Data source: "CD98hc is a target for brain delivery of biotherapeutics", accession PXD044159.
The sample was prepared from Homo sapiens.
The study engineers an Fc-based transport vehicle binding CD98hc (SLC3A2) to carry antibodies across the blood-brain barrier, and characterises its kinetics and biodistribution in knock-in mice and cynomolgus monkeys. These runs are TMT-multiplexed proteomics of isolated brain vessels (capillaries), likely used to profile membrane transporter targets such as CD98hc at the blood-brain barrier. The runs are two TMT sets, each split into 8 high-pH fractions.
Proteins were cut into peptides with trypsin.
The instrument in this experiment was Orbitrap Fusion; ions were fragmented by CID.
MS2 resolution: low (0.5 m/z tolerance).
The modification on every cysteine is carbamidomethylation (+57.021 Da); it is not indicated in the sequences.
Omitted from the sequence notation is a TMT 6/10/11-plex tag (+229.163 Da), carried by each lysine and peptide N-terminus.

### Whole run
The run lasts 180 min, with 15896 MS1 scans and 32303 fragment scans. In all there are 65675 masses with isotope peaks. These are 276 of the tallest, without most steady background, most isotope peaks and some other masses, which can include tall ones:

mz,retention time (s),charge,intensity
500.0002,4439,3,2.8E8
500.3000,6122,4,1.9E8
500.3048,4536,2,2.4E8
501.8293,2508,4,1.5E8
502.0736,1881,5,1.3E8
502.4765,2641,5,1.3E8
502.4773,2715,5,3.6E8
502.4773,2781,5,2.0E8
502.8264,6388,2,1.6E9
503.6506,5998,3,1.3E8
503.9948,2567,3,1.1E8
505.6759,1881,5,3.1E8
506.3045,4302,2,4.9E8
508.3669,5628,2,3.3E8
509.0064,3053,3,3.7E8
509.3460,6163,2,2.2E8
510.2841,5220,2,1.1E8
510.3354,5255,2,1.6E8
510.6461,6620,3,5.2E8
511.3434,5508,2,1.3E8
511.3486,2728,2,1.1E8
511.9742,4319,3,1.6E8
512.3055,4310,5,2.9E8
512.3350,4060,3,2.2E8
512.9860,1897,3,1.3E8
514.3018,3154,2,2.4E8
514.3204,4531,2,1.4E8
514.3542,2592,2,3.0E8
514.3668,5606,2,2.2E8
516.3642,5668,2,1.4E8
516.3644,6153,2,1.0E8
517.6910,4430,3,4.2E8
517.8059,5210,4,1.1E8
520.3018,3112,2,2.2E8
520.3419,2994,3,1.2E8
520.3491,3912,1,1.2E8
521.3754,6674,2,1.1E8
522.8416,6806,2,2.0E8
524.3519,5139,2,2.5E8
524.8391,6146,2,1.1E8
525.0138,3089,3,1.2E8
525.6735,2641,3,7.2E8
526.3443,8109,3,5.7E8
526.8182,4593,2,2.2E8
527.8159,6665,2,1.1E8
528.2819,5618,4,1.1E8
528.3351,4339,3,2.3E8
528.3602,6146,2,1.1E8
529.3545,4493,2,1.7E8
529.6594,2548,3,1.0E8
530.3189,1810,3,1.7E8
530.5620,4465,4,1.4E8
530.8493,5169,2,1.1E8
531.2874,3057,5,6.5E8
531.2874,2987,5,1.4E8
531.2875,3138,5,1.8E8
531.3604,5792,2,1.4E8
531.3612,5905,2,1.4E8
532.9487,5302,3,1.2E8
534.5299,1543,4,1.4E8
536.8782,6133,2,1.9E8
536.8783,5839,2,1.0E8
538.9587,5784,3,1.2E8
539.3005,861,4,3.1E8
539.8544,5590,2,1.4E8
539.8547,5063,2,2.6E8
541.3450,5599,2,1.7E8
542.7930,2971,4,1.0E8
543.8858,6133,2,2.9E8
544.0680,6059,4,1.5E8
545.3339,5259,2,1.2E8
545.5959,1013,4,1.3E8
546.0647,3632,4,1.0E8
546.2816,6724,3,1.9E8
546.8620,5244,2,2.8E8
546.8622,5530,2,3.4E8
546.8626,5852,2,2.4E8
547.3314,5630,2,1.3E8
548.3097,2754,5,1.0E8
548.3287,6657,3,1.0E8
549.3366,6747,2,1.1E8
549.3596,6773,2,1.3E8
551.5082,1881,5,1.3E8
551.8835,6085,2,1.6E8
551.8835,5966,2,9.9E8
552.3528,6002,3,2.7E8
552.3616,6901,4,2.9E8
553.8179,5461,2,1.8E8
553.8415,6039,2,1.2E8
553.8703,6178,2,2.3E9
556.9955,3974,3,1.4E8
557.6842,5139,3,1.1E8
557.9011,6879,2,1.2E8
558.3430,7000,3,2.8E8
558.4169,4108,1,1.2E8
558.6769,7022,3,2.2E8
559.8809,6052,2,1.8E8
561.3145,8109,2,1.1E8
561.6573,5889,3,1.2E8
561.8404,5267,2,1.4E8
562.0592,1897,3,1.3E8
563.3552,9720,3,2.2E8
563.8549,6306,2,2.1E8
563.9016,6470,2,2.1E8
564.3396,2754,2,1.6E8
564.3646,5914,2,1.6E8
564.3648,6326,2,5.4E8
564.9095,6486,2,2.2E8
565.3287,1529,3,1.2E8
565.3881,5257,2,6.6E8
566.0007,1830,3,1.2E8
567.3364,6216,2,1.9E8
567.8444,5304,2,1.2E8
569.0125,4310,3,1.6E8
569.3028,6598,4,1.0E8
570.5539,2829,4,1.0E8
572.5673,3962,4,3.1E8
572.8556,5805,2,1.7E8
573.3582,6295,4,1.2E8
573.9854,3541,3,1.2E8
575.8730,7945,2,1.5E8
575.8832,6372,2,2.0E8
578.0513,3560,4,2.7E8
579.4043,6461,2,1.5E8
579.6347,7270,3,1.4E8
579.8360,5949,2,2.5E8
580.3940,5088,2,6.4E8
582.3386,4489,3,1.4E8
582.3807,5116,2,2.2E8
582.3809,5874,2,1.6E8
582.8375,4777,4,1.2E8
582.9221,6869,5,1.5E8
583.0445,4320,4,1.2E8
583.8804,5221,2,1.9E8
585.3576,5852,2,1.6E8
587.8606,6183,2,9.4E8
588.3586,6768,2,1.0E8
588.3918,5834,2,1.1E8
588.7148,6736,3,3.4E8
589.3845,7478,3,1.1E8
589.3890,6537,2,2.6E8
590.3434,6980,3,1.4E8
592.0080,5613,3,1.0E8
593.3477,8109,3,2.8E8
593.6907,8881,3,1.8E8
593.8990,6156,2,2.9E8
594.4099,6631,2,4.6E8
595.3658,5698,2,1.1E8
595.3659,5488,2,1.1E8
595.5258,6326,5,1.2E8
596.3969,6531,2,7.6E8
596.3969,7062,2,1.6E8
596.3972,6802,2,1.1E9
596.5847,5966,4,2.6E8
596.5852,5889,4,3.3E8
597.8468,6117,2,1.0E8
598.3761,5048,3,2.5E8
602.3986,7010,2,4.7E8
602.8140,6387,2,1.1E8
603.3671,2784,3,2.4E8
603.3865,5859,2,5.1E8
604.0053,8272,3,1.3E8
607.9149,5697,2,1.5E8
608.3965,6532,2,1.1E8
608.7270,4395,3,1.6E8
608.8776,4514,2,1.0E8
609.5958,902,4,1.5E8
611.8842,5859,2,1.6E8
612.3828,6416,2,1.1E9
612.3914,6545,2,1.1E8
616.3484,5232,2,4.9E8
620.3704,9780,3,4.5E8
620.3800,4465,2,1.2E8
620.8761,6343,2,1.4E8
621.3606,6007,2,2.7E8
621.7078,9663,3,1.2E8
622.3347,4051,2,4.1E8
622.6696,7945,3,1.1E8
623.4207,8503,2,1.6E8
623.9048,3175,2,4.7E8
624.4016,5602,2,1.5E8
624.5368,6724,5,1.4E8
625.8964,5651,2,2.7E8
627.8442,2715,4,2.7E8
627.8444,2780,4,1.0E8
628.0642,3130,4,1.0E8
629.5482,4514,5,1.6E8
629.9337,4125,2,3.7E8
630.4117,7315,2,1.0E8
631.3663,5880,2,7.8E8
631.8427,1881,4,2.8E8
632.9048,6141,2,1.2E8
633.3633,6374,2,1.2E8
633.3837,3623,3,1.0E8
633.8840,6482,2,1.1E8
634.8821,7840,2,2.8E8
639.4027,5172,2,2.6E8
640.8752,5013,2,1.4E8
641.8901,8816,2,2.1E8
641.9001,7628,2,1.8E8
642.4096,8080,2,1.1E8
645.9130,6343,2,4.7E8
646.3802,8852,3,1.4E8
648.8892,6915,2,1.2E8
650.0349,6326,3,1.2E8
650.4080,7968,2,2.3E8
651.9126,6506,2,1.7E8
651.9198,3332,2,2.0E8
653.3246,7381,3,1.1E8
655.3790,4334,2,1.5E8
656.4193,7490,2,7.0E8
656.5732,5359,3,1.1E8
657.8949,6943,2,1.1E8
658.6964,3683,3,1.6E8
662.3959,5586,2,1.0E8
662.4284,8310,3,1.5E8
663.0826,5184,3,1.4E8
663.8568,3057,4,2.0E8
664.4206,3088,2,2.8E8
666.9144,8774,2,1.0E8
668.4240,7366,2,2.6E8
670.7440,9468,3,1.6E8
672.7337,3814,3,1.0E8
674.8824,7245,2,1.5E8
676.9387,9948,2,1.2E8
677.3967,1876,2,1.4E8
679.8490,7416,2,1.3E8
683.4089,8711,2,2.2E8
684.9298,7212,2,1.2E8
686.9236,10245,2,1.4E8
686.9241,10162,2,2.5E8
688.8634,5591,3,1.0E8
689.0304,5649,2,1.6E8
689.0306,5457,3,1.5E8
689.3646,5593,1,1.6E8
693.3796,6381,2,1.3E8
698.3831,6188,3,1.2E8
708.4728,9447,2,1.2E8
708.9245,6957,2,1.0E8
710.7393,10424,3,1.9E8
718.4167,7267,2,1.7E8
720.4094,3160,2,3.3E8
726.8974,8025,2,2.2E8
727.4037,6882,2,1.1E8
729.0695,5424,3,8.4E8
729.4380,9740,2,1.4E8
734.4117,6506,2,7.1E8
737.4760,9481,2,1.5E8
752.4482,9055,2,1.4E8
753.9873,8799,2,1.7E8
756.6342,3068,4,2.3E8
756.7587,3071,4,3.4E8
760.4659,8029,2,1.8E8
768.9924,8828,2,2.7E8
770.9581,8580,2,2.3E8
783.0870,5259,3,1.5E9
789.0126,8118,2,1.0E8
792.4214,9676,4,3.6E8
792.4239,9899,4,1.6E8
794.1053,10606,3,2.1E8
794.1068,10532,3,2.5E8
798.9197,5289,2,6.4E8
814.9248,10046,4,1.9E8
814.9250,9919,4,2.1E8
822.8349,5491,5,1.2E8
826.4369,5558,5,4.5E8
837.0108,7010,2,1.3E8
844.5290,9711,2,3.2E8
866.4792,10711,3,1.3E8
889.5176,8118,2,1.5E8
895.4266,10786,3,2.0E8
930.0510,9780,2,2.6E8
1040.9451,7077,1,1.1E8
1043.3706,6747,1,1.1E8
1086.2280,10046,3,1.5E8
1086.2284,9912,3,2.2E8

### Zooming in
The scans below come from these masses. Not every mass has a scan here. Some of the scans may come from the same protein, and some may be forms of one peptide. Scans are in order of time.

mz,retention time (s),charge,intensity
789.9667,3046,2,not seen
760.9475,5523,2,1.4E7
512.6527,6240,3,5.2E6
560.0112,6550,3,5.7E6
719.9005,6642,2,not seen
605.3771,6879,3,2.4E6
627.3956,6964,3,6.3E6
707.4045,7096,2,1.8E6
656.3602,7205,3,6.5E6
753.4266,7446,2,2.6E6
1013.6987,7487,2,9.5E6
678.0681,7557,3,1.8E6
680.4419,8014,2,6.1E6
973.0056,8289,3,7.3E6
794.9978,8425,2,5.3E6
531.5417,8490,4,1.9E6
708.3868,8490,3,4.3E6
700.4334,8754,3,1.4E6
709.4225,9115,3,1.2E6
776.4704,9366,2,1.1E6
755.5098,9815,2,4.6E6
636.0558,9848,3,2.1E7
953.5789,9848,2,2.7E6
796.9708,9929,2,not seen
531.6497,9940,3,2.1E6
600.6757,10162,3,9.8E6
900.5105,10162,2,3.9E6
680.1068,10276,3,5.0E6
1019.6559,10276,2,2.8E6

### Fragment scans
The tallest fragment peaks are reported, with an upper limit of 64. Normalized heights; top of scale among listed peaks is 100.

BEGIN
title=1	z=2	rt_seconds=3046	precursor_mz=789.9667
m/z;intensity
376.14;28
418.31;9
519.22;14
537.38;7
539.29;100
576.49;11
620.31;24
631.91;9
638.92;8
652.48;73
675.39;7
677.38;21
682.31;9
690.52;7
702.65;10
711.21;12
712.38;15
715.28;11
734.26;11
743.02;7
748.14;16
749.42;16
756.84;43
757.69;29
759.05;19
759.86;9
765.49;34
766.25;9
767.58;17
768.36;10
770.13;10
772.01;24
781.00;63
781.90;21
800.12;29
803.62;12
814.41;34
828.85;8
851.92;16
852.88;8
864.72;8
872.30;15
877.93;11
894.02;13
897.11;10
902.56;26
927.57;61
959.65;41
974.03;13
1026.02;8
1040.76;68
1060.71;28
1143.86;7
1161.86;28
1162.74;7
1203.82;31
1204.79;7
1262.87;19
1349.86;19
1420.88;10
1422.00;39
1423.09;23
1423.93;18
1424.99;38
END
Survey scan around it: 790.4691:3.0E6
Fragment annotation: y1 = 376.14 | y2 = 539.29 | y3 = 652.48 | y4 = 765.49 | y5 = 902.56 | y6 = 959.65 | y7 = 1060.71 | y8 = 1161.86 | y9 = 1262.87 | y9²⁺ = 631.91 | b2 = 418.31 | b3 = 519.22 | b4 = 620.31 | b5 = 677.38 | b6 = 814.41 | b7 = 927.57 | b8 = 1040.76 | b9 = 1203.82 | y8-H2O = 1143.86 | p-H2O²⁺ = 781.00 | y8 13C = 1162.74 | b9 13C = 1204.79
Interpretation: STTTGHLIYK
Est. probability: 0.99
From: Elongation factor 1-alpha 1 (EEF1A1, P68104) (or a close relative)

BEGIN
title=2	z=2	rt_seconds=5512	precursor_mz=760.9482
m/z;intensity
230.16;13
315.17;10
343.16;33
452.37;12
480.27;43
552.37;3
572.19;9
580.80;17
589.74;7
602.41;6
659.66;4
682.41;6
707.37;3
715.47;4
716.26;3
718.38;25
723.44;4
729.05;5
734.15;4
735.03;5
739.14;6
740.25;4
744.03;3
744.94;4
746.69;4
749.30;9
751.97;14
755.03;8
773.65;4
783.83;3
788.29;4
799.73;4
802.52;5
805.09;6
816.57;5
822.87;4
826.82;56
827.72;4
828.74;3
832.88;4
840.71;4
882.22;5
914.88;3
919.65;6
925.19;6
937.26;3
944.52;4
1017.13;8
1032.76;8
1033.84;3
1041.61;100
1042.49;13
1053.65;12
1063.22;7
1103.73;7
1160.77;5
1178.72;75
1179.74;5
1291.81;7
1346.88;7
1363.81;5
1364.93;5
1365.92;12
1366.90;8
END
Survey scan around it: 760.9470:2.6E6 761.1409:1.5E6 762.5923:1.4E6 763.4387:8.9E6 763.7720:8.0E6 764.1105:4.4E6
Fragment annotation: y5 = 602.41 | y6 = 715.47 | y7 = 816.57 | y8 = 944.52 | y9 = 1041.61 | y10 = 1178.72 | b2 = 480.27 | b6 = 919.65 | b7 = 1032.76 | b8 = 1103.73 | b10 = 1346.88 | a1 = 315.17 | a2 = 452.37 | b1 or y2-H2O = 343.16 | y10-H2O²⁺ or b9²⁺ = 580.80 | p-H2O²⁺ = 751.97 | b7 13C = 1033.84 | y9 13C = 1042.49 | y10 13C = 1179.74
Interpretation: IHPQTIIAGWR
Est. probability: 0.99
From: T-complex protein 1 subunit beta (CCT2, P78371)

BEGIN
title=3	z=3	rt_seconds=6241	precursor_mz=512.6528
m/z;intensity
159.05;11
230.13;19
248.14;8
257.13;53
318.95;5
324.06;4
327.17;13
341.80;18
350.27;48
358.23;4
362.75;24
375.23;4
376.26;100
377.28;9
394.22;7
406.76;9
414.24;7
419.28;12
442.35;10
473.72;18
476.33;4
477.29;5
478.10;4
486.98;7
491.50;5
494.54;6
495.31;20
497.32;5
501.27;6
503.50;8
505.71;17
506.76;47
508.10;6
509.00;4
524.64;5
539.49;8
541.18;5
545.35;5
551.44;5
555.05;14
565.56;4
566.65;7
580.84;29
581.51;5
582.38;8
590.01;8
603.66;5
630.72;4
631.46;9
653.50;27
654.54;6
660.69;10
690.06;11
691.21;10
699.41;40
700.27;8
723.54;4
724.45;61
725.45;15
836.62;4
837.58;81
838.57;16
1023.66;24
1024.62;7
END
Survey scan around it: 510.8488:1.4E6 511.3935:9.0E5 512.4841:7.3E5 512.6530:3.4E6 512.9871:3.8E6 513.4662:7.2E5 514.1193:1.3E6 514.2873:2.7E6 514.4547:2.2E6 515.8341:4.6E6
Fragment annotation: y1 = 376.26 | y2²⁺ = 257.13 | y3 = 699.41 | y3²⁺ = 350.27 | y4²⁺ = 406.76 | y5²⁺ = 442.35 | b2 = 414.24 | b4 = 582.38 | b5 = 653.50 | b5²⁺ = 327.17 | b6 = 724.45 | b6²⁺ = 362.75 | b7 = 837.58 | b7²⁺ = 419.28 | b8 = 1023.66 | b9²⁺ = 580.84 | y2-H2O = 495.31 | p-H2O³⁺ = 506.76 | immonium W = 159.05 | y1 13C = 377.28 | b5 13C = 654.54 | y3 13C = 700.27 | b6 13C = 725.45 | b7 13C = 838.57 | b8 13C = 1024.62
Interpretation: ALPAAALWHK
Est. probability: 0.99
From: Antigen peptide transporter 1 (TAP1, Q03518)

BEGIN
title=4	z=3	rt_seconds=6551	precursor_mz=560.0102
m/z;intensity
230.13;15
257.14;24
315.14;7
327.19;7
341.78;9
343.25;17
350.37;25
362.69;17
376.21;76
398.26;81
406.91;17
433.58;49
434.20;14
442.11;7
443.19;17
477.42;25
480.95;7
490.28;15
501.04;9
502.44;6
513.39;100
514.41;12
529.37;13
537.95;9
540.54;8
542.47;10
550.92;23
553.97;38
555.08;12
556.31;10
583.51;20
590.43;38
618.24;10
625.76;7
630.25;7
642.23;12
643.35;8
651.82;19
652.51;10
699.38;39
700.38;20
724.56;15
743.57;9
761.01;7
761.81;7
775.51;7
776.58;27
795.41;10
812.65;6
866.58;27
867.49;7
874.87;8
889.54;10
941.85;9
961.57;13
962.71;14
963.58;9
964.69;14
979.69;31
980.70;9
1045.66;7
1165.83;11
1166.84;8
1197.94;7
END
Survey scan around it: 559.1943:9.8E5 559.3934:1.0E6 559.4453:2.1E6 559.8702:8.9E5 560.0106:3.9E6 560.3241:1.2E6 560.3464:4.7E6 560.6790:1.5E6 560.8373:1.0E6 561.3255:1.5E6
Relative to scan 3, the neutral mass is about 142.07 Da heavier. Recurring here: that scan's y1, y3, y3²⁺ and y4²⁺. Moved by the same mass, divided by the ion's charge: scan 3's b4 to 724.56 (b6 here), b5²⁺ to 398.26 (b7²⁺ here), b6 to 866.58 (b8 here), b6²⁺ to 433.58 (b8²⁺ here), b7 to 979.69 (b9 here).
Fragment annotation: y1 = 376.21 | y2 = 513.39 | y3 = 699.38 | y3²⁺ = 350.37 | y4 = 812.65 | y4²⁺ = 406.91 | b3 = 443.19 | b6 = 724.56 | b6²⁺ = 362.69 | b7²⁺ = 398.26 | b8 = 866.58 | b8²⁺ = 433.58 | b9 = 979.69 | b9²⁺ = 490.28 | b10 = 1165.83 | b10²⁺ = 583.51 | b11²⁺ = 651.82 | p-H2O³⁺ = 553.97 | y2 13C = 514.41 | y3 13C = 700.38 | b8 13C = 867.49 | b9 13C = 980.70 | b10 13C = 1166.84
Interpretation: AAALPAAALWHK
Est. probability: 0.99
From: Antigen peptide transporter 1 (TAP1, Q03518)

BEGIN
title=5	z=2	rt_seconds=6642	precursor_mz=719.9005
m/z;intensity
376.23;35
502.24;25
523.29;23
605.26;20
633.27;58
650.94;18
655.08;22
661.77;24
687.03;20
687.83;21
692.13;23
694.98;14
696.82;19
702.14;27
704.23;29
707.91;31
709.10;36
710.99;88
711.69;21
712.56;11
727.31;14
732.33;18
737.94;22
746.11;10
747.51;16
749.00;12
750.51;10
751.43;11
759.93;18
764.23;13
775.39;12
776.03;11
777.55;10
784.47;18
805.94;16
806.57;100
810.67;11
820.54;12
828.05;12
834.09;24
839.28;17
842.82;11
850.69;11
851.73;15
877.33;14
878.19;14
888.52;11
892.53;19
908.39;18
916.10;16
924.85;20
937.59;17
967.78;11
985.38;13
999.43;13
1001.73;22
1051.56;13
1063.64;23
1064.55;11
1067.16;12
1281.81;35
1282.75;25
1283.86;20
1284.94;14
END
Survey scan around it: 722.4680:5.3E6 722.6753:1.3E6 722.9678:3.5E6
Fragment annotation: y1 = 376.23 | y2 = 523.29 | y4 = 806.57 | y5 = 937.59 | y6 = 1051.56 | b3 = 502.24 | b4 = 633.27 | p-H2O²⁺ = 710.99
Interpretation: SANMPWFK
Est. probability: 0.99
From: Elongation factor 1-alpha 1 (EEF1A1, P68104) (or a close relative)

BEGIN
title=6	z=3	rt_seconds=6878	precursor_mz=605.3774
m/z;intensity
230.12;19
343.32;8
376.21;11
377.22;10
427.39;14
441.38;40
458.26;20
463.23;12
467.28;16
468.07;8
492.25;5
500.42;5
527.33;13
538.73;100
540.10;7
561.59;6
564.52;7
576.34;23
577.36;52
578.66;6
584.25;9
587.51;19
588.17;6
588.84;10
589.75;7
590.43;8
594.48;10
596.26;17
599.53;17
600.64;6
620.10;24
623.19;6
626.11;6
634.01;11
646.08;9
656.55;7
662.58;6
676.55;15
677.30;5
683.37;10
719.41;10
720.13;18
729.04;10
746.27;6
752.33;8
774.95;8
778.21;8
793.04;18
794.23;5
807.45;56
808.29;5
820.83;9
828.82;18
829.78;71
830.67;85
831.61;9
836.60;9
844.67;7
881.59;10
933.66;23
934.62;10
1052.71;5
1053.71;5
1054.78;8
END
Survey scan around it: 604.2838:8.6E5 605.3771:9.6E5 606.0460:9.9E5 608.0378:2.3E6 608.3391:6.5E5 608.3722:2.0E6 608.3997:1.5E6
Fragment annotation: y1 = 376.21 | y2 = 463.23 | y3 = 576.34 | y5 = 836.60 | y6 = 933.66 | y6²⁺ = 467.28 | y7²⁺ = 646.08 | y8²⁺ = 719.41 | b3 = 881.59 | b3²⁺ = 441.38 | b5²⁺ = 538.73 | b6²⁺ = 620.10 | b7²⁺ = 676.55 | b8²⁺ = 720.13 | p-H2O³⁺ = 599.53 | y6 13C = 934.62
Interpretation: FFKPPYLSK
Est. probability: 0.99
From: Protection of telomeres protein 1 (POT1, Q9NUX5)

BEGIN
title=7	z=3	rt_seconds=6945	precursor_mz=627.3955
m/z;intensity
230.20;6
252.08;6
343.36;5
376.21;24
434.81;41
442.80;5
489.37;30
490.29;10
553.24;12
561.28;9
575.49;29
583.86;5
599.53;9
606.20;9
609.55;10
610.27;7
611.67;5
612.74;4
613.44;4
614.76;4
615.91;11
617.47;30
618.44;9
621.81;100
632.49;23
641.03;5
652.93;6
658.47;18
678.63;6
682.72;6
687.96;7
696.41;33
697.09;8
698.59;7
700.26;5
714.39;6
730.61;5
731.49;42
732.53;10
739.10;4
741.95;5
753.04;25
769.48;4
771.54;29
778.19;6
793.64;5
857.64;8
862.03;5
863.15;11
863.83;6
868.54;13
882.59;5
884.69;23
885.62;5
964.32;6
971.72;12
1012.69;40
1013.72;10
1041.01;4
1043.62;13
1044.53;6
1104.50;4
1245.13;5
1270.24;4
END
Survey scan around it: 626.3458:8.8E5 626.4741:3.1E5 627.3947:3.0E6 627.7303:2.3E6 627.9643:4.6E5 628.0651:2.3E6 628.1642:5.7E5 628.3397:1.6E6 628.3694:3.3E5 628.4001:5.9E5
Fragment annotation: y1 = 376.21 | y2 = 489.37 | y3 = 617.47 | y4 = 731.49 | y5 = 868.54 | y5²⁺ = 434.81 | y11²⁺ = 769.48 | b1 = 343.36 | b4 = 658.47 | b5 = 771.54 | b6 = 884.69 | b6²⁺ = 442.80 | b7 = 1012.69 | b8²⁺ = 575.49 | b9²⁺ = 632.49 | b10²⁺ = 696.41 | b11²⁺ = 753.04 | y3-H2O = 599.53 | y4-NH3 = 714.39 | p-H2O³⁺ = 621.81 | y2 13C = 490.29 | y3 13C = 618.44 | y4 13C = 732.53 | b6 13C = 885.62 | b7 13C = 1013.72
Interpretation: LTTLLLQHNQIK
Est. probability: 0.99
From: Leucine-rich repeat-containing protein 17 (LRRC17, Q8N6Y2)

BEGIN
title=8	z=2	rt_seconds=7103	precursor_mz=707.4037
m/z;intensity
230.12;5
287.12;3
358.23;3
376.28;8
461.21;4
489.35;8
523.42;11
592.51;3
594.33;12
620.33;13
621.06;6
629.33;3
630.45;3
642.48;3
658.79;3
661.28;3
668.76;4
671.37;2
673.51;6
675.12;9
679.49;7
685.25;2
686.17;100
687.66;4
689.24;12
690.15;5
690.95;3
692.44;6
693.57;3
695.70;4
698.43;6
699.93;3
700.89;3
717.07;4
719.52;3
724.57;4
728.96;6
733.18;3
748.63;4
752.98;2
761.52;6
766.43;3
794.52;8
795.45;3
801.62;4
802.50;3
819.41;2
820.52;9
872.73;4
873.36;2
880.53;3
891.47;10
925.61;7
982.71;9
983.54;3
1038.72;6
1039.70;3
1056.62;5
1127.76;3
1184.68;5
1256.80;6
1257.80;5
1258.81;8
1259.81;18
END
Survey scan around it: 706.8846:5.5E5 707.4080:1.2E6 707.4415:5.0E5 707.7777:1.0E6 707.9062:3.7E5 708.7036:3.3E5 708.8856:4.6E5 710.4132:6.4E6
Fragment annotation: y1 = 376.28 | y2 = 523.42 | y3 = 594.33 | y5 = 794.52 | y6 = 925.61 | y7 = 1056.62 | y8 = 1127.76 | b2 = 358.23 | b3 = 489.35 | b4 = 620.33 | b6 = 820.52 | b7 = 891.47 | b5-H2O = 689.24 | p-H2O²⁺ = 698.43 | b5-H2O 13C = 690.15 | y5 13C = 795.45
Interpretation: GAMMSIAFK
Est. probability: 0.99
From: Replication factor C subunit 1 (RFC1, P35251)

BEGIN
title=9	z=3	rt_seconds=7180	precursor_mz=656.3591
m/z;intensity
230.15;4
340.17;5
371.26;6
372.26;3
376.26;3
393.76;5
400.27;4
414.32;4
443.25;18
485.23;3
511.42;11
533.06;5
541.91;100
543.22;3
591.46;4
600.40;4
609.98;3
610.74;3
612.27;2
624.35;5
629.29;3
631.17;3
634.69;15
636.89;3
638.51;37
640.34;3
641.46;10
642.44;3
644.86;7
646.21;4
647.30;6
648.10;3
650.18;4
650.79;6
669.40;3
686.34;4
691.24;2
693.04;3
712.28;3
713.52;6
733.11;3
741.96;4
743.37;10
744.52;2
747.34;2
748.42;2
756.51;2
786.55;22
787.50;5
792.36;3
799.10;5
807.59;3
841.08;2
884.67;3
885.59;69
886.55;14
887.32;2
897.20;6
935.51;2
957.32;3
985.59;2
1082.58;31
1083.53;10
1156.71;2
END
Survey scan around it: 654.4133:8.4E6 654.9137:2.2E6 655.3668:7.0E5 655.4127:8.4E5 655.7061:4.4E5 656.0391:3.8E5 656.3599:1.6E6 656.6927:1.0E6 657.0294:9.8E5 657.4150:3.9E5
Fragment annotation: y3 = 371.26 | y4 = 485.23 | y6 = 629.29 | y7 = 686.34 | y8 = 743.37 | y11 = 985.59 | y12 = 1082.58 | y12²⁺ = 541.91 | y13²⁺ = 591.46 | b2 = 400.27 | b4 = 600.40 | b5 = 786.55 | b6 = 885.59 | b6²⁺ = 443.25 | b11²⁺ = 641.46 | b13²⁺ = 713.52 | b14²⁺ = 741.96 | y7-NH3 = 669.40 | y8 13C = 744.52 | b5 13C = 787.50 | b6 13C = 886.55 | y12 13C = 1083.53
Interpretation: LGSLWVPGGQGGSGNPVR
Est. probability: 0.99
From: Antigen peptide transporter 1 (TAP1, Q03518)

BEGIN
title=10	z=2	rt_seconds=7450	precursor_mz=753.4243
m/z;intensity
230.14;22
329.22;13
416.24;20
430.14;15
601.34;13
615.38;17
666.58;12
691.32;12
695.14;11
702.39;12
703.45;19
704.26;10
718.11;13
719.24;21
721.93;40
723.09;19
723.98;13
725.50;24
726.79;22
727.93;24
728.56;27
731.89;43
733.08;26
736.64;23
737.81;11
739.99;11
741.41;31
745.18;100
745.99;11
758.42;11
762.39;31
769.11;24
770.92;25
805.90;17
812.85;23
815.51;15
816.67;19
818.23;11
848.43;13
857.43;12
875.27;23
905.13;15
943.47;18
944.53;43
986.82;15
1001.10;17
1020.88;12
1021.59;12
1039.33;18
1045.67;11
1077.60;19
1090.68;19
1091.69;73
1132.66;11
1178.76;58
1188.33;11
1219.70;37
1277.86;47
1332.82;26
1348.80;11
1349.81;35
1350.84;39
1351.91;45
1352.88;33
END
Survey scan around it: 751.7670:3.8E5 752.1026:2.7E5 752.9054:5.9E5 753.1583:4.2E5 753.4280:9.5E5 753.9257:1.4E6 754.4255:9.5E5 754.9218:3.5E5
Fragment annotation: y5 = 691.32 | b3 = 601.34 | b4 = 702.39 | b5 = 815.51 | b6 = 943.47 | y3 or b1 = 416.24 | y9 or b7 = 1090.68
Interpretation: WGQTLQFQLR
Est. probability: 0.90
From: 1-phosphatidylinositol 4,5-bisphosphate phosphodiesterase delta-3 (PLCD3, Q8N3E9)

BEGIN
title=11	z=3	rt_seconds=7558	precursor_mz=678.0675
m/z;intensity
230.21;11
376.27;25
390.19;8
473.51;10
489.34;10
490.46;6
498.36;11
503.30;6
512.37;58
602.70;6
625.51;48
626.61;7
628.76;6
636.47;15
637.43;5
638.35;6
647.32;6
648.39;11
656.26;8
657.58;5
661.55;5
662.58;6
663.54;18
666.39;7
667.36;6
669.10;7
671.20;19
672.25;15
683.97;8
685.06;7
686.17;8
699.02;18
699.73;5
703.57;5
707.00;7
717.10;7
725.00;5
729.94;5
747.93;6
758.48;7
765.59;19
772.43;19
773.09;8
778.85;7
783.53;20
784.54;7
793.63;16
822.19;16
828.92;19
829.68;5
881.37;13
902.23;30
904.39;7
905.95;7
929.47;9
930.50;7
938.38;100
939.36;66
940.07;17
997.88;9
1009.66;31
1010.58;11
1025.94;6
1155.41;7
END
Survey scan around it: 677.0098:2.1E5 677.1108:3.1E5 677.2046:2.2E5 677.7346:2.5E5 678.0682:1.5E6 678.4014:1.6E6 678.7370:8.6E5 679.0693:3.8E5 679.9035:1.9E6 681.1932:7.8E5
Fragment annotation: y1 = 376.27 | y2 = 489.34 | y3 = 636.47 | y4 = 783.53 | y6 = 1009.66 | y7²⁺ = 683.97 | y9²⁺ = 822.19 | b1 = 390.19 | b2 = 503.30 | b3 = 666.39 | b4²⁺ = 512.37 | b6²⁺ = 625.51 | b7²⁺ = 699.02 | b8²⁺ = 772.43 | b9²⁺ = 828.92 | b3-H2O = 648.39 | a3 = 638.35 | y8²⁺ or y4-H2O = 765.59 | y3 13C = 637.43 | y4 13C = 784.54 | y6 13C = 1010.58
Interpretation: CIYKPEFFIK
Est. probability: 0.99
From: Transmembrane 6 superfamily member 1 (TM6SF1, Q9BZW5)

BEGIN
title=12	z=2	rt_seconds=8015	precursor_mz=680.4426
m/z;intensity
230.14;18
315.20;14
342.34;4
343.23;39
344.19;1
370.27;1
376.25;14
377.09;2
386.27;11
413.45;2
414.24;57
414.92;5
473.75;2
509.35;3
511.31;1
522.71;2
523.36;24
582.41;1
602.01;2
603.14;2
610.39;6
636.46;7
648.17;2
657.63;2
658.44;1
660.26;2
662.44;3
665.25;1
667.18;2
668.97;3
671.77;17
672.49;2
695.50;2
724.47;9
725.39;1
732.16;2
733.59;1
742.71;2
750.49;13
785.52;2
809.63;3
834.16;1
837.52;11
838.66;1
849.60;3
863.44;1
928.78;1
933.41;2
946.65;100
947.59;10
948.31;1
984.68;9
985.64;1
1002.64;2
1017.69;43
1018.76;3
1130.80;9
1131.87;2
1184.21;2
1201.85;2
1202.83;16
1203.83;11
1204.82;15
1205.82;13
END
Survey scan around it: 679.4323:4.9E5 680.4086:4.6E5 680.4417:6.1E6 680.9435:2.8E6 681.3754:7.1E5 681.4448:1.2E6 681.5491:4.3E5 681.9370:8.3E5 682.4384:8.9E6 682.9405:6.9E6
Fragment annotation: y1 = 376.25 | y2 = 523.36 | y3 = 636.46 | y4 = 750.49 | y5 = 849.60 | y6 = 946.65 | y6²⁺ = 473.75 | y7 = 1017.69 | y7²⁺ = 509.35 | b1 = 343.23 | b2 = 414.24 | b4 = 610.39 | b5 = 724.47 | b6 = 837.52 | b7 = 984.68 | a1 = 315.20 | a2 = 386.27 | a6 = 809.63 | p-H2O²⁺ = 671.77 | y1 13C = 377.09 | b5 13C = 725.39 | b6 13C = 838.66 | y6 13C = 947.59 | b7 13C = 985.64 | y7 13C = 1018.76
Interpretation: LAPVNIFK
Est. probability: 0.99
From: T-complex protein 1 subunit beta (CCT2, P78371)

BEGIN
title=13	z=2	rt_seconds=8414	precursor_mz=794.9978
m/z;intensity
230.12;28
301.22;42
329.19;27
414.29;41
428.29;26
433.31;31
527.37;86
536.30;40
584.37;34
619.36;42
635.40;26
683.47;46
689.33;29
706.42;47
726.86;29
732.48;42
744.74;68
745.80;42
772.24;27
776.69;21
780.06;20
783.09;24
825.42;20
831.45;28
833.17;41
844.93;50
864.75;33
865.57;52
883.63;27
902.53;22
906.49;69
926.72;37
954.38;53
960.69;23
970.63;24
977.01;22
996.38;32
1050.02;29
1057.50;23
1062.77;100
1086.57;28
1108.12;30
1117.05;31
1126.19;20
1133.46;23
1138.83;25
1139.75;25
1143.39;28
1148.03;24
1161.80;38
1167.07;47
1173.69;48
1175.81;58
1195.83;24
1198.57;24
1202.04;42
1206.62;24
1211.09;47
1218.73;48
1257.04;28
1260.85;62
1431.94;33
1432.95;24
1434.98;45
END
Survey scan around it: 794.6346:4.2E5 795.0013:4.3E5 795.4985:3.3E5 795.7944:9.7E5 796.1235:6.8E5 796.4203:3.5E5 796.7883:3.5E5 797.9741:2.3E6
Fragment annotation: y2 = 433.31 | y4 = 619.36 | y5 = 732.48 | y7 = 902.53 | y8 = 1062.77 | y9 = 1161.80 | y10 = 1260.85 | b1 = 329.19 | b2 = 428.29 | b3 = 527.37 | b7 = 970.63 | b8 = 1057.50 | b9-H2O = 1138.83 | b10-H2O = 1195.83 | a1 = 301.22
Interpretation: VVVCGLLSVGK
Est. probability: 0.99
From: NF-kappa-B inhibitor-interacting Ras-like protein 1 (NKIRAS1, Q9NYS0)

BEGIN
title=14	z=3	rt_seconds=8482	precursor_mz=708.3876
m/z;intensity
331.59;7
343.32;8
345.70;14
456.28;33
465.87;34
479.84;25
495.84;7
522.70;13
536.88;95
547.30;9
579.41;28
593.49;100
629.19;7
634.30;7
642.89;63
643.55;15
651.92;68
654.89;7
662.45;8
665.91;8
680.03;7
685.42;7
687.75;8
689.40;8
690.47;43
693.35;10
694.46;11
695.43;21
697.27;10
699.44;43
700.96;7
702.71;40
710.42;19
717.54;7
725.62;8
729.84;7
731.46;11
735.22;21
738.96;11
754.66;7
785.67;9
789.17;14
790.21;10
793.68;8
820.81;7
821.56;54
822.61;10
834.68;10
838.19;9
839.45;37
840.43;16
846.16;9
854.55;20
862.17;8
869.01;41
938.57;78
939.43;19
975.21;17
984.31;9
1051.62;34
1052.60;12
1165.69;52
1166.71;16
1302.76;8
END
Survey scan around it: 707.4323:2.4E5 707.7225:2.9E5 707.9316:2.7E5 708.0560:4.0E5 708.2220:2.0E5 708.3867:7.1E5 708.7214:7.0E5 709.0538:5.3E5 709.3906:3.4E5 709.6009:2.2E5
Fragment annotation: y4 = 547.30 | y5 = 710.42 | y6 = 839.45 | y7 = 938.57 | y8 = 1051.62 | y9 = 1165.69 | y10 = 1302.76 | y10²⁺ = 651.92 | y11²⁺ = 717.54 | y13²⁺ = 834.68 | b1 = 343.32 | b2 = 456.28 | b4 = 690.47 | b4²⁺ = 345.70 | b5 = 821.56 | b6²⁺ = 479.84 | b7²⁺ = 536.88 | b8²⁺ = 593.49 | b9²⁺ = 642.89 | b11²⁺ = 789.17 | b12²⁺ = 854.55 | b14²⁺ = 975.21 | y5-NH3 = 693.35 | a4 = 662.45 | p-H2O³⁺ = 702.71 | b5 13C = 822.61 | y6 13C = 840.43 | y7 13C = 939.43 | y8 13C = 1052.60 | y9 13C = 1166.71
Interpretation: LLPHMHNIVEYMLQR
Est. probability: 0.99
From: Transportin-1 (TNPO1, Q92973)

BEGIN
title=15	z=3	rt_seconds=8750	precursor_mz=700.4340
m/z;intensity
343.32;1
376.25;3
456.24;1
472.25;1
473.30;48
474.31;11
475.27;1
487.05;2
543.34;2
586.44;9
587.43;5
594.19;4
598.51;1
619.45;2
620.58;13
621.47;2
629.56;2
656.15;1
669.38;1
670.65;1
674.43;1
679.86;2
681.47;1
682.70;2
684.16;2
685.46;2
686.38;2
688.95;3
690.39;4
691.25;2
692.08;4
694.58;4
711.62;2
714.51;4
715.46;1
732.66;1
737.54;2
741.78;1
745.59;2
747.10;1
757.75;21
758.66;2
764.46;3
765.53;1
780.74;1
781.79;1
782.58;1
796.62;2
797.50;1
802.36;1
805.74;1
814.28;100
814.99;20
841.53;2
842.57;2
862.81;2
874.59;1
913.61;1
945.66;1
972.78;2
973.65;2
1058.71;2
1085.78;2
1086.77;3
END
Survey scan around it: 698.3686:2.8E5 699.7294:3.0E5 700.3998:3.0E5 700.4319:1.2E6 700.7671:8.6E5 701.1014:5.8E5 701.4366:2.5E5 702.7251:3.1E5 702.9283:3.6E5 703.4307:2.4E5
Fragment annotation: y1 = 376.25 | y2 = 473.30 | y3 = 586.44 | y4 = 714.51 | y5 = 842.57 | b7 = 972.78 | b8²⁺ = 543.34 | b9²⁺ = 594.19 | b10²⁺ = 629.56 | b12²⁺ = 757.75 | b13²⁺ = 814.28 | b10-H2O²⁺ = 620.58 | p-H2O³⁺ = 694.58 | y2 13C = 474.31 | y4 13C = 715.46
Interpretation: TTLSIQVLTAQQLPK
Est. probability: 0.99
From: 1-phosphatidylinositol 4,5-bisphosphate phosphodiesterase delta-3 (PLCD3, Q8N3E9)

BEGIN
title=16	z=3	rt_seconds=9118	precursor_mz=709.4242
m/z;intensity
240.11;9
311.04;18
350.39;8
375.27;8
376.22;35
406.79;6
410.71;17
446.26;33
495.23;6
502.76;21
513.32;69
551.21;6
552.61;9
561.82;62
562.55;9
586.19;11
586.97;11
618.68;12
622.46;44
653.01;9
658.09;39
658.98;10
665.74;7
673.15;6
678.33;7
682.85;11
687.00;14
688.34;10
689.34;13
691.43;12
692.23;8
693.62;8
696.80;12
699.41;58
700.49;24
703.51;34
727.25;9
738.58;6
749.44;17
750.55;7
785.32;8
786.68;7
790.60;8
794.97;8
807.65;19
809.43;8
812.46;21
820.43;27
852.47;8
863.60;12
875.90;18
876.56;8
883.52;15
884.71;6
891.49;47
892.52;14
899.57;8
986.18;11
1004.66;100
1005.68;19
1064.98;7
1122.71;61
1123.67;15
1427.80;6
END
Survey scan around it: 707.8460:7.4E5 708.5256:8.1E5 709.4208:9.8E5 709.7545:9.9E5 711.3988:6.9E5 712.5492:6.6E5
Against scan 4, this peptide measures about 448.24 Da heavier. Shared peaks include that scan's y1, y2, y3, y3²⁺, y4 and y4²⁺. Shifted by that mass, divided by the ion's charge: scan 4's b3 to 891.49 (b7 here), b6²⁺ to 586.97 (b10²⁺ here), b7²⁺ to 622.46 (b11²⁺ here), b8²⁺ to 658.09 (b12²⁺ here), b9 to 1427.80 (b13 here).
Fragment annotation: y1 = 376.22 | y2 = 513.32 | y3 = 699.41 | y3²⁺ = 350.39 | y4 = 812.46 | y4²⁺ = 406.79 | y5 = 883.52 | y8 = 1122.71 | y8²⁺ = 561.82 | y9²⁺ = 618.68 | y11²⁺ = 689.34 | y15²⁺ = 899.57 | b4 = 678.33 | b5 = 749.44 | b6 = 820.43 | b6²⁺ = 410.71 | b7 = 891.49 | b7²⁺ = 446.26 | b8 = 1004.66 | b8²⁺ = 502.76 | b9²⁺ = 551.21 | b10²⁺ = 586.97 | b11²⁺ = 622.46 | b12²⁺ = 658.09 | b13 = 1427.80 | b14²⁺ = 807.65 | b15²⁺ = 875.90 | y2-H2O = 495.23 | p-H2O³⁺ = 703.51 | y3 13C = 700.49 | b5 13C = 750.55 | y5 13C = 884.71 | b7 13C = 892.52 | b8 13C = 1005.68 | y8 13C = 1123.67
Interpretation: VVSYAAALPAAALWHK
Est. probability: 0.99
From: Antigen peptide transporter 1 (TAP1, Q03518)

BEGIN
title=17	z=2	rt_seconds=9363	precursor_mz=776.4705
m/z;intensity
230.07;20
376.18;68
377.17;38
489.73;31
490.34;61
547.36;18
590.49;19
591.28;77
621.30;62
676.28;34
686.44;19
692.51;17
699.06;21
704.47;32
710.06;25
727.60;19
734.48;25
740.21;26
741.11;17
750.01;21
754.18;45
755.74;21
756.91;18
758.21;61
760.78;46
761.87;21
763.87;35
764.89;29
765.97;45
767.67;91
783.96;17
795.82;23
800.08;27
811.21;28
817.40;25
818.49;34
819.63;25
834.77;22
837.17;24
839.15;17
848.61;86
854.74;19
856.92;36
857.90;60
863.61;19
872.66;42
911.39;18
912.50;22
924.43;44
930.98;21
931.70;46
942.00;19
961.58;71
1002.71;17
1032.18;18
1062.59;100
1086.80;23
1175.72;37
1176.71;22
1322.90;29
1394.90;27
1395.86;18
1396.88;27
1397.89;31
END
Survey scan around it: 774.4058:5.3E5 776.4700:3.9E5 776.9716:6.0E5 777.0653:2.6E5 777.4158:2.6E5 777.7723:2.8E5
Fragment annotation: y1 = 376.18 | y3 = 621.30 | y4 = 734.48 | y5 = 848.61 | y6 = 961.58 | y7 = 1062.59 | y8 = 1175.72 | b3 = 591.28 | b4 = 704.47 | b5 = 818.49 | b6 = 931.70 | b8 = 1176.71 | b4-H2O = 686.44 | y2 or b2 = 490.34 | p-H2O²⁺ = 767.67
Interpretation: FLTINIMNK
Est. probability: 0.99
From: Prolyl endopeptidase-like (PREPL, Q4J6C6)

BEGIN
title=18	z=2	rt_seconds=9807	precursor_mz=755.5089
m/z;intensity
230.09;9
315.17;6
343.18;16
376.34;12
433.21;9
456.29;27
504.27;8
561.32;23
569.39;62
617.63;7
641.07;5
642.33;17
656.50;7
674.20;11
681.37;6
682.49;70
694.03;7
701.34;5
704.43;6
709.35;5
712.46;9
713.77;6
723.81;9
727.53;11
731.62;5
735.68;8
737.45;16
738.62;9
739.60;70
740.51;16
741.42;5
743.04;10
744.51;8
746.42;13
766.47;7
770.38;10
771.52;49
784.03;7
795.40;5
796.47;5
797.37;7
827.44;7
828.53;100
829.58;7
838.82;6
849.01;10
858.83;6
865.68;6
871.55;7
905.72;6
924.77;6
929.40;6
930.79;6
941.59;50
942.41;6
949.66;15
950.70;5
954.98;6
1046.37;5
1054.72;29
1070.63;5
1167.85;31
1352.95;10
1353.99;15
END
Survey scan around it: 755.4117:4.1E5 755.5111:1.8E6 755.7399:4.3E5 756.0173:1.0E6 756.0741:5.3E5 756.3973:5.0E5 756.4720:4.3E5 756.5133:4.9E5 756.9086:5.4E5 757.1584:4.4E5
Fragment annotation: y1 = 376.34 | y2 = 433.21 | y3 = 504.27 | y4 = 561.32 | y6 = 771.52 | y7 = 828.53 | y8 = 941.59 | y9 = 1054.72 | y10 = 1167.85 | b1 = 343.18 | b2 = 456.29 | b3 = 569.39 | b4 = 682.49 | b5 = 739.60 | b7 = 949.66 | y5-H2O = 656.50 | a1 = 315.17 | p-H2O²⁺ = 746.42 | b5 13C = 740.51 | y7 13C = 829.58 | y8 13C = 942.41 | b7 13C = 950.70
Interpretation: ILLLGPIGAGK
Est. probability: 0.99
From: Interferon-induced protein 44 (IFI44, Q8TCB0)

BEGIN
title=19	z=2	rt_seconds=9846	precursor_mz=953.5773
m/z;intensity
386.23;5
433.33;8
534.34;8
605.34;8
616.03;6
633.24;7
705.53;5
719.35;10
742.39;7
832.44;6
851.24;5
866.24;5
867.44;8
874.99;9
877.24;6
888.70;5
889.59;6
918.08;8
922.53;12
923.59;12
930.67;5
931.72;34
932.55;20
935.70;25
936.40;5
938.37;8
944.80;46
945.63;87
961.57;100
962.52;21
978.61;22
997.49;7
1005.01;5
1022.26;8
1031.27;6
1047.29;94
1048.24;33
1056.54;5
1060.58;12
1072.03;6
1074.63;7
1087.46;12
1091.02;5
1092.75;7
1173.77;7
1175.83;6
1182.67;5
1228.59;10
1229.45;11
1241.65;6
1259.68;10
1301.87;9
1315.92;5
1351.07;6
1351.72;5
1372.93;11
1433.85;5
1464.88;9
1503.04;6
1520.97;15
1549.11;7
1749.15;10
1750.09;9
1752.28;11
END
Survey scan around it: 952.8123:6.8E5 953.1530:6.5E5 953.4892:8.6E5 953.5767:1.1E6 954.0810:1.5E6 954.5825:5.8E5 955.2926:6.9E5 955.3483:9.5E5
Fragment annotation: y2 = 433.33 | y3 = 534.34 | y4 = 605.34 | y5 = 719.35 | y6 = 832.44 | y7 = 945.63 | y8 = 1060.58 | y9 = 1173.77 | y11 = 1433.85 | y12 = 1520.97 | b1 = 386.23 | b6 = 961.57 | b7 = 1074.63 | b9 = 1301.87 | b10 = 1372.93 | b7-H2O = 1056.54 | a4 = 705.53 | p-H2O²⁺ = 944.80 | b6 13C = 962.52
Interpretation: RSFLLDLLNATGK
Est. probability: 0.99
From: ATP-dependent RNA helicase DDX3X (DDX3X, O00571)

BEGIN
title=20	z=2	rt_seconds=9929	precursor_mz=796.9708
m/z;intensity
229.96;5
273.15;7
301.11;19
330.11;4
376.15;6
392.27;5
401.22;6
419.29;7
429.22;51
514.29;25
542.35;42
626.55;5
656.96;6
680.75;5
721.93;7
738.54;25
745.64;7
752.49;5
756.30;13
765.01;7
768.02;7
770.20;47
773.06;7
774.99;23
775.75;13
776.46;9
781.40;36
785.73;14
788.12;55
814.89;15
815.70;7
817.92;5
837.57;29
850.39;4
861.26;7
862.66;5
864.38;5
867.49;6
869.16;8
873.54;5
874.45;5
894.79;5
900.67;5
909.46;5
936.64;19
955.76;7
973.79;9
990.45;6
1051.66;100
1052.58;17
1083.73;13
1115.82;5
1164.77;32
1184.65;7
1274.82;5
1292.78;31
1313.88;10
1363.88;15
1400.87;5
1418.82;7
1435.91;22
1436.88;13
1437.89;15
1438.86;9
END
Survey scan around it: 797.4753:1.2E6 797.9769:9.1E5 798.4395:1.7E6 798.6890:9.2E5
Fragment annotation: y6 = 756.30 | y9 = 1051.66 | y10 = 1164.77 | y11 = 1292.78 | b1 = 301.11 | b2 = 429.22 | b3 = 542.35 | b5 = 738.54 | b6 = 837.57 | b7 = 936.64 | b8 = 1083.73 | b9 = 1184.65 | b11 = 1418.82 | y3-NH3 = 392.27 | y11-H2O = 1274.82 | b10-H2O = 1313.88 | b11-H2O = 1400.87 | a1 = 273.15 | a2 = 401.22 | a3 = 514.29 | p-H2O²⁺ = 788.12 | y9 13C = 1052.58
Interpretation: AQLPVVVFTFSR
Est. probability: 0.99
From: Superkiller complex protein 2 (SKIC2, Q15477)

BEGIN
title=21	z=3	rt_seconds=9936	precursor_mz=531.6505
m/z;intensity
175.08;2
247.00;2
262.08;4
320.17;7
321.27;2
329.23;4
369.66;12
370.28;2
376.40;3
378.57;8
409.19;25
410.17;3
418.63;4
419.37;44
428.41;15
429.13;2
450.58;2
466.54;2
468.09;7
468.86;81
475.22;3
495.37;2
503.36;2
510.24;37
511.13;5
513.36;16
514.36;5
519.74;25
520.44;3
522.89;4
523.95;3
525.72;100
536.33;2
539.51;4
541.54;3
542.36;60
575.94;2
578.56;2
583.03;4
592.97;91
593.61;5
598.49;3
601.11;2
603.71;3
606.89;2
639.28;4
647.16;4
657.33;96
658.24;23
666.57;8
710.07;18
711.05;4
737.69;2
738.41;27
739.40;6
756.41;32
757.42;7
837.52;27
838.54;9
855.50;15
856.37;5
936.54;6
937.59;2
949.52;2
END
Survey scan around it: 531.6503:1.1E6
Same neutral mass as scan 20, in a different charge state and at about the same time. The peaks in common include that scan's b5, b6 and y6.
Fragment annotation: y1 = 175.08 | y2 = 262.08 | y3 = 409.19 | y4 = 510.24 | y5 = 657.33 | y5²⁺ = 329.23 | y6 = 756.41 | y7 = 855.50 | y7²⁺ = 428.41 | y10²⁺ = 583.03 | b5 = 738.41 | b6 = 837.52 | b6²⁺ = 419.37 | b7²⁺ = 468.86 | b9²⁺ = 592.97 | b10²⁺ = 666.57 | b11²⁺ = 710.07 | y6-H2O²⁺ or b5²⁺ = 369.66 | b3 or b8²⁺ = 542.36 | p-H2O³⁺ = 525.72 | y3 13C = 410.17 | y4 13C = 511.13 | y5 13C = 658.24 | y6 13C = 757.42 | b6 13C = 838.54 | y7 13C = 856.37
Interpretation: AQLPVVVFTFSR
Est. probability: 0.99
From: Superkiller complex protein 2 (SKIC2, Q15477)

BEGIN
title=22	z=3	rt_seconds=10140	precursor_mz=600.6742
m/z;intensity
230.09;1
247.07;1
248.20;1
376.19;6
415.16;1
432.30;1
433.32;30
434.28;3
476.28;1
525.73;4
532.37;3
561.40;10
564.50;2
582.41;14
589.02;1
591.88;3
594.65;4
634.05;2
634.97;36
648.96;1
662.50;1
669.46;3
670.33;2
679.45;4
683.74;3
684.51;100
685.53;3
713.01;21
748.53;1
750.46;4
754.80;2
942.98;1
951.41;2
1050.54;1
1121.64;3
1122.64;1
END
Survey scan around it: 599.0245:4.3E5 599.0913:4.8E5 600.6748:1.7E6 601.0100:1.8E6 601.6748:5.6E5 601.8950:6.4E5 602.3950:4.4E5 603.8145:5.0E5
Fragment annotation: y2 = 433.32 | y4 = 679.45 | b5 = 1121.64 | b5²⁺ = 561.40 | b7²⁺ = 684.51 | b8²⁺ = 713.01 | p-H2O³⁺ = 594.65 | y2 13C = 434.28 | b5 13C = 1122.64
Interpretation: KYYHADMGK
Est. probability: 0.99
From: VPS10 domain-containing receptor SorCS2 (SORCS2, Q96PQ0)

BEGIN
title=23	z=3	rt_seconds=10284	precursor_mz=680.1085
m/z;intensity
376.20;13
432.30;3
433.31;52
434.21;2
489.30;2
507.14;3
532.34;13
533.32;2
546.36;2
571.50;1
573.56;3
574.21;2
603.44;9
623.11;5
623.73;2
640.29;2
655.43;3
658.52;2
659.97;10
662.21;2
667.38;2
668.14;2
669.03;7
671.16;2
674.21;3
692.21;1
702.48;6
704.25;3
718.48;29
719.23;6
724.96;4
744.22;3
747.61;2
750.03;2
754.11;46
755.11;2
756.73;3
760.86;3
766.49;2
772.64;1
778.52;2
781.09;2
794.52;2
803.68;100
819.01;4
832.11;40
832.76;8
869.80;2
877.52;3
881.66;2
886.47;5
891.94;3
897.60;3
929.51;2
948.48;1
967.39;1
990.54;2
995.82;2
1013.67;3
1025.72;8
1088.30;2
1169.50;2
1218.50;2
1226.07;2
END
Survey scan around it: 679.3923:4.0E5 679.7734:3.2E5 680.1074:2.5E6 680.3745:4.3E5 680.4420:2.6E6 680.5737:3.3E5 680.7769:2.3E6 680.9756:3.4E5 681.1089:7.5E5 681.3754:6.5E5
Fragment annotation: y1 = 376.20 | y2 = 433.31 | y3 = 532.34 | y4 = 603.44 | y5 = 702.48 | y8 = 1013.67 | b6 = 897.60 | b7 = 1025.72 | b10²⁺ = 669.03 | b11²⁺ = 718.48 | b12²⁺ = 754.11 | b13²⁺ = 803.68 | b14²⁺ = 832.11 | b10-H2O²⁺ = 659.97 | b13-H2O²⁺ = 794.52 | a4 = 655.43 | y2 13C = 434.21 | y3 13C = 533.32
Interpretation: QVILTLQPTLVAVGK
Est. probability: 0.99
From: Intercellular adhesion molecule 2 (ICAM2, P13598)

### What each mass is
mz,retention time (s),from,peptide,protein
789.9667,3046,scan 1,STTTGHLIYK,EEF1A1 (or a close relative)
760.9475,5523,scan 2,IHPQTIIAGWR,CCT2
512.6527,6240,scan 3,ALPAAALWHK,TAP1
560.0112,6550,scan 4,AAALPAAALWHK,TAP1
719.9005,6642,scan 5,SANMPWFK,EEF1A1 (or a close relative)
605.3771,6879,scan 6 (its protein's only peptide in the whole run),FFKPPYLSK,POT1 (rests on one peptide)
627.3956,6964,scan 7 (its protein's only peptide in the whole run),LTTLLLQHNQIK,LRRC17 (rests on one peptide)
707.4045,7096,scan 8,GAMMSIAFK,RFC1
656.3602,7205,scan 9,LGSLWVPGGQGGSGNPVR,TAP1
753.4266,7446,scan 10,WGQTLQFQLR,PLCD3
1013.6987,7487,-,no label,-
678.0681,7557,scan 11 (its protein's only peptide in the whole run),CIYKPEFFIK,TM6SF1 (rests on one peptide)
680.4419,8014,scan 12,LAPVNIFK,CCT2
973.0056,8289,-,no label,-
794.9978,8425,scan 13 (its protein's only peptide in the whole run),VVVCGLLSVGK,NKIRAS1 (rests on one peptide)
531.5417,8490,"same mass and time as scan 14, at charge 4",LLPHMHNIVEYMLQR,TNPO1
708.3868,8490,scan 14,LLPHMHNIVEYMLQR,TNPO1
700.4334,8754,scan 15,TTLSIQVLTAQQLPK,PLCD3
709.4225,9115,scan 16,VVSYAAALPAAALWHK,TAP1
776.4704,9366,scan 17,FLTINIMNK,PREPL
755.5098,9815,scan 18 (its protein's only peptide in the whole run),ILLLGPIGAGK,IFI44 (rests on one peptide)
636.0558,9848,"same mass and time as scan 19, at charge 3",RSFLLDLLNATGK,DDX3X
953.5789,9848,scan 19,RSFLLDLLNATGK,DDX3X
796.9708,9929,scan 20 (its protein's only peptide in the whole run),AQLPVVVFTFSR,SKIC2 (rests on one peptide)
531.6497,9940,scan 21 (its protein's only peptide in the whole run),AQLPVVVFTFSR,SKIC2 (rests on one peptide)
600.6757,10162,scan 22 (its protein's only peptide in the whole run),KYYHADMGK,SORCS2 (rests on one peptide)
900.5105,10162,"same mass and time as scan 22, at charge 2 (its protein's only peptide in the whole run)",KYYHADMGK,SORCS2 (rests on one peptide)
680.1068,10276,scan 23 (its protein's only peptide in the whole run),QVILTLQPTLVAVGK,ICAM2 (rests on one peptide)
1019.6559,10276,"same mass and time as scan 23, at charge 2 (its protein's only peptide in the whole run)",QVILTLQPTLVAVGK,ICAM2 (rests on one peptide)

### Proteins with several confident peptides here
- Scans 1 and 5: 2 peptides of Elongation factor 1-alpha 1 (EEF1A1, P68104). These scans cover residues 21-30 and 205-212 of its 462 residues. Each could also come from a close relative.
- Scans 2 and 12: 2 peptides of T-complex protein 1 subunit beta (CCT2, P78371). These scans cover residues 6-13 and 121-131 of its 535 residues.
- Scans 3, 4, 9 and 16: 4 peptides of Antigen peptide transporter 1 (TAP1, Q03518). These scans cover residues 141-174 of its 748 residues.
- Scans 10 and 15: 2 peptides of 1-phosphatidylinositol 4,5-bisphosphate phosphodiesterase delta-3 (PLCD3, Q8N3E9). These scans cover residues 660-674 and 716-725 of its 789 residues.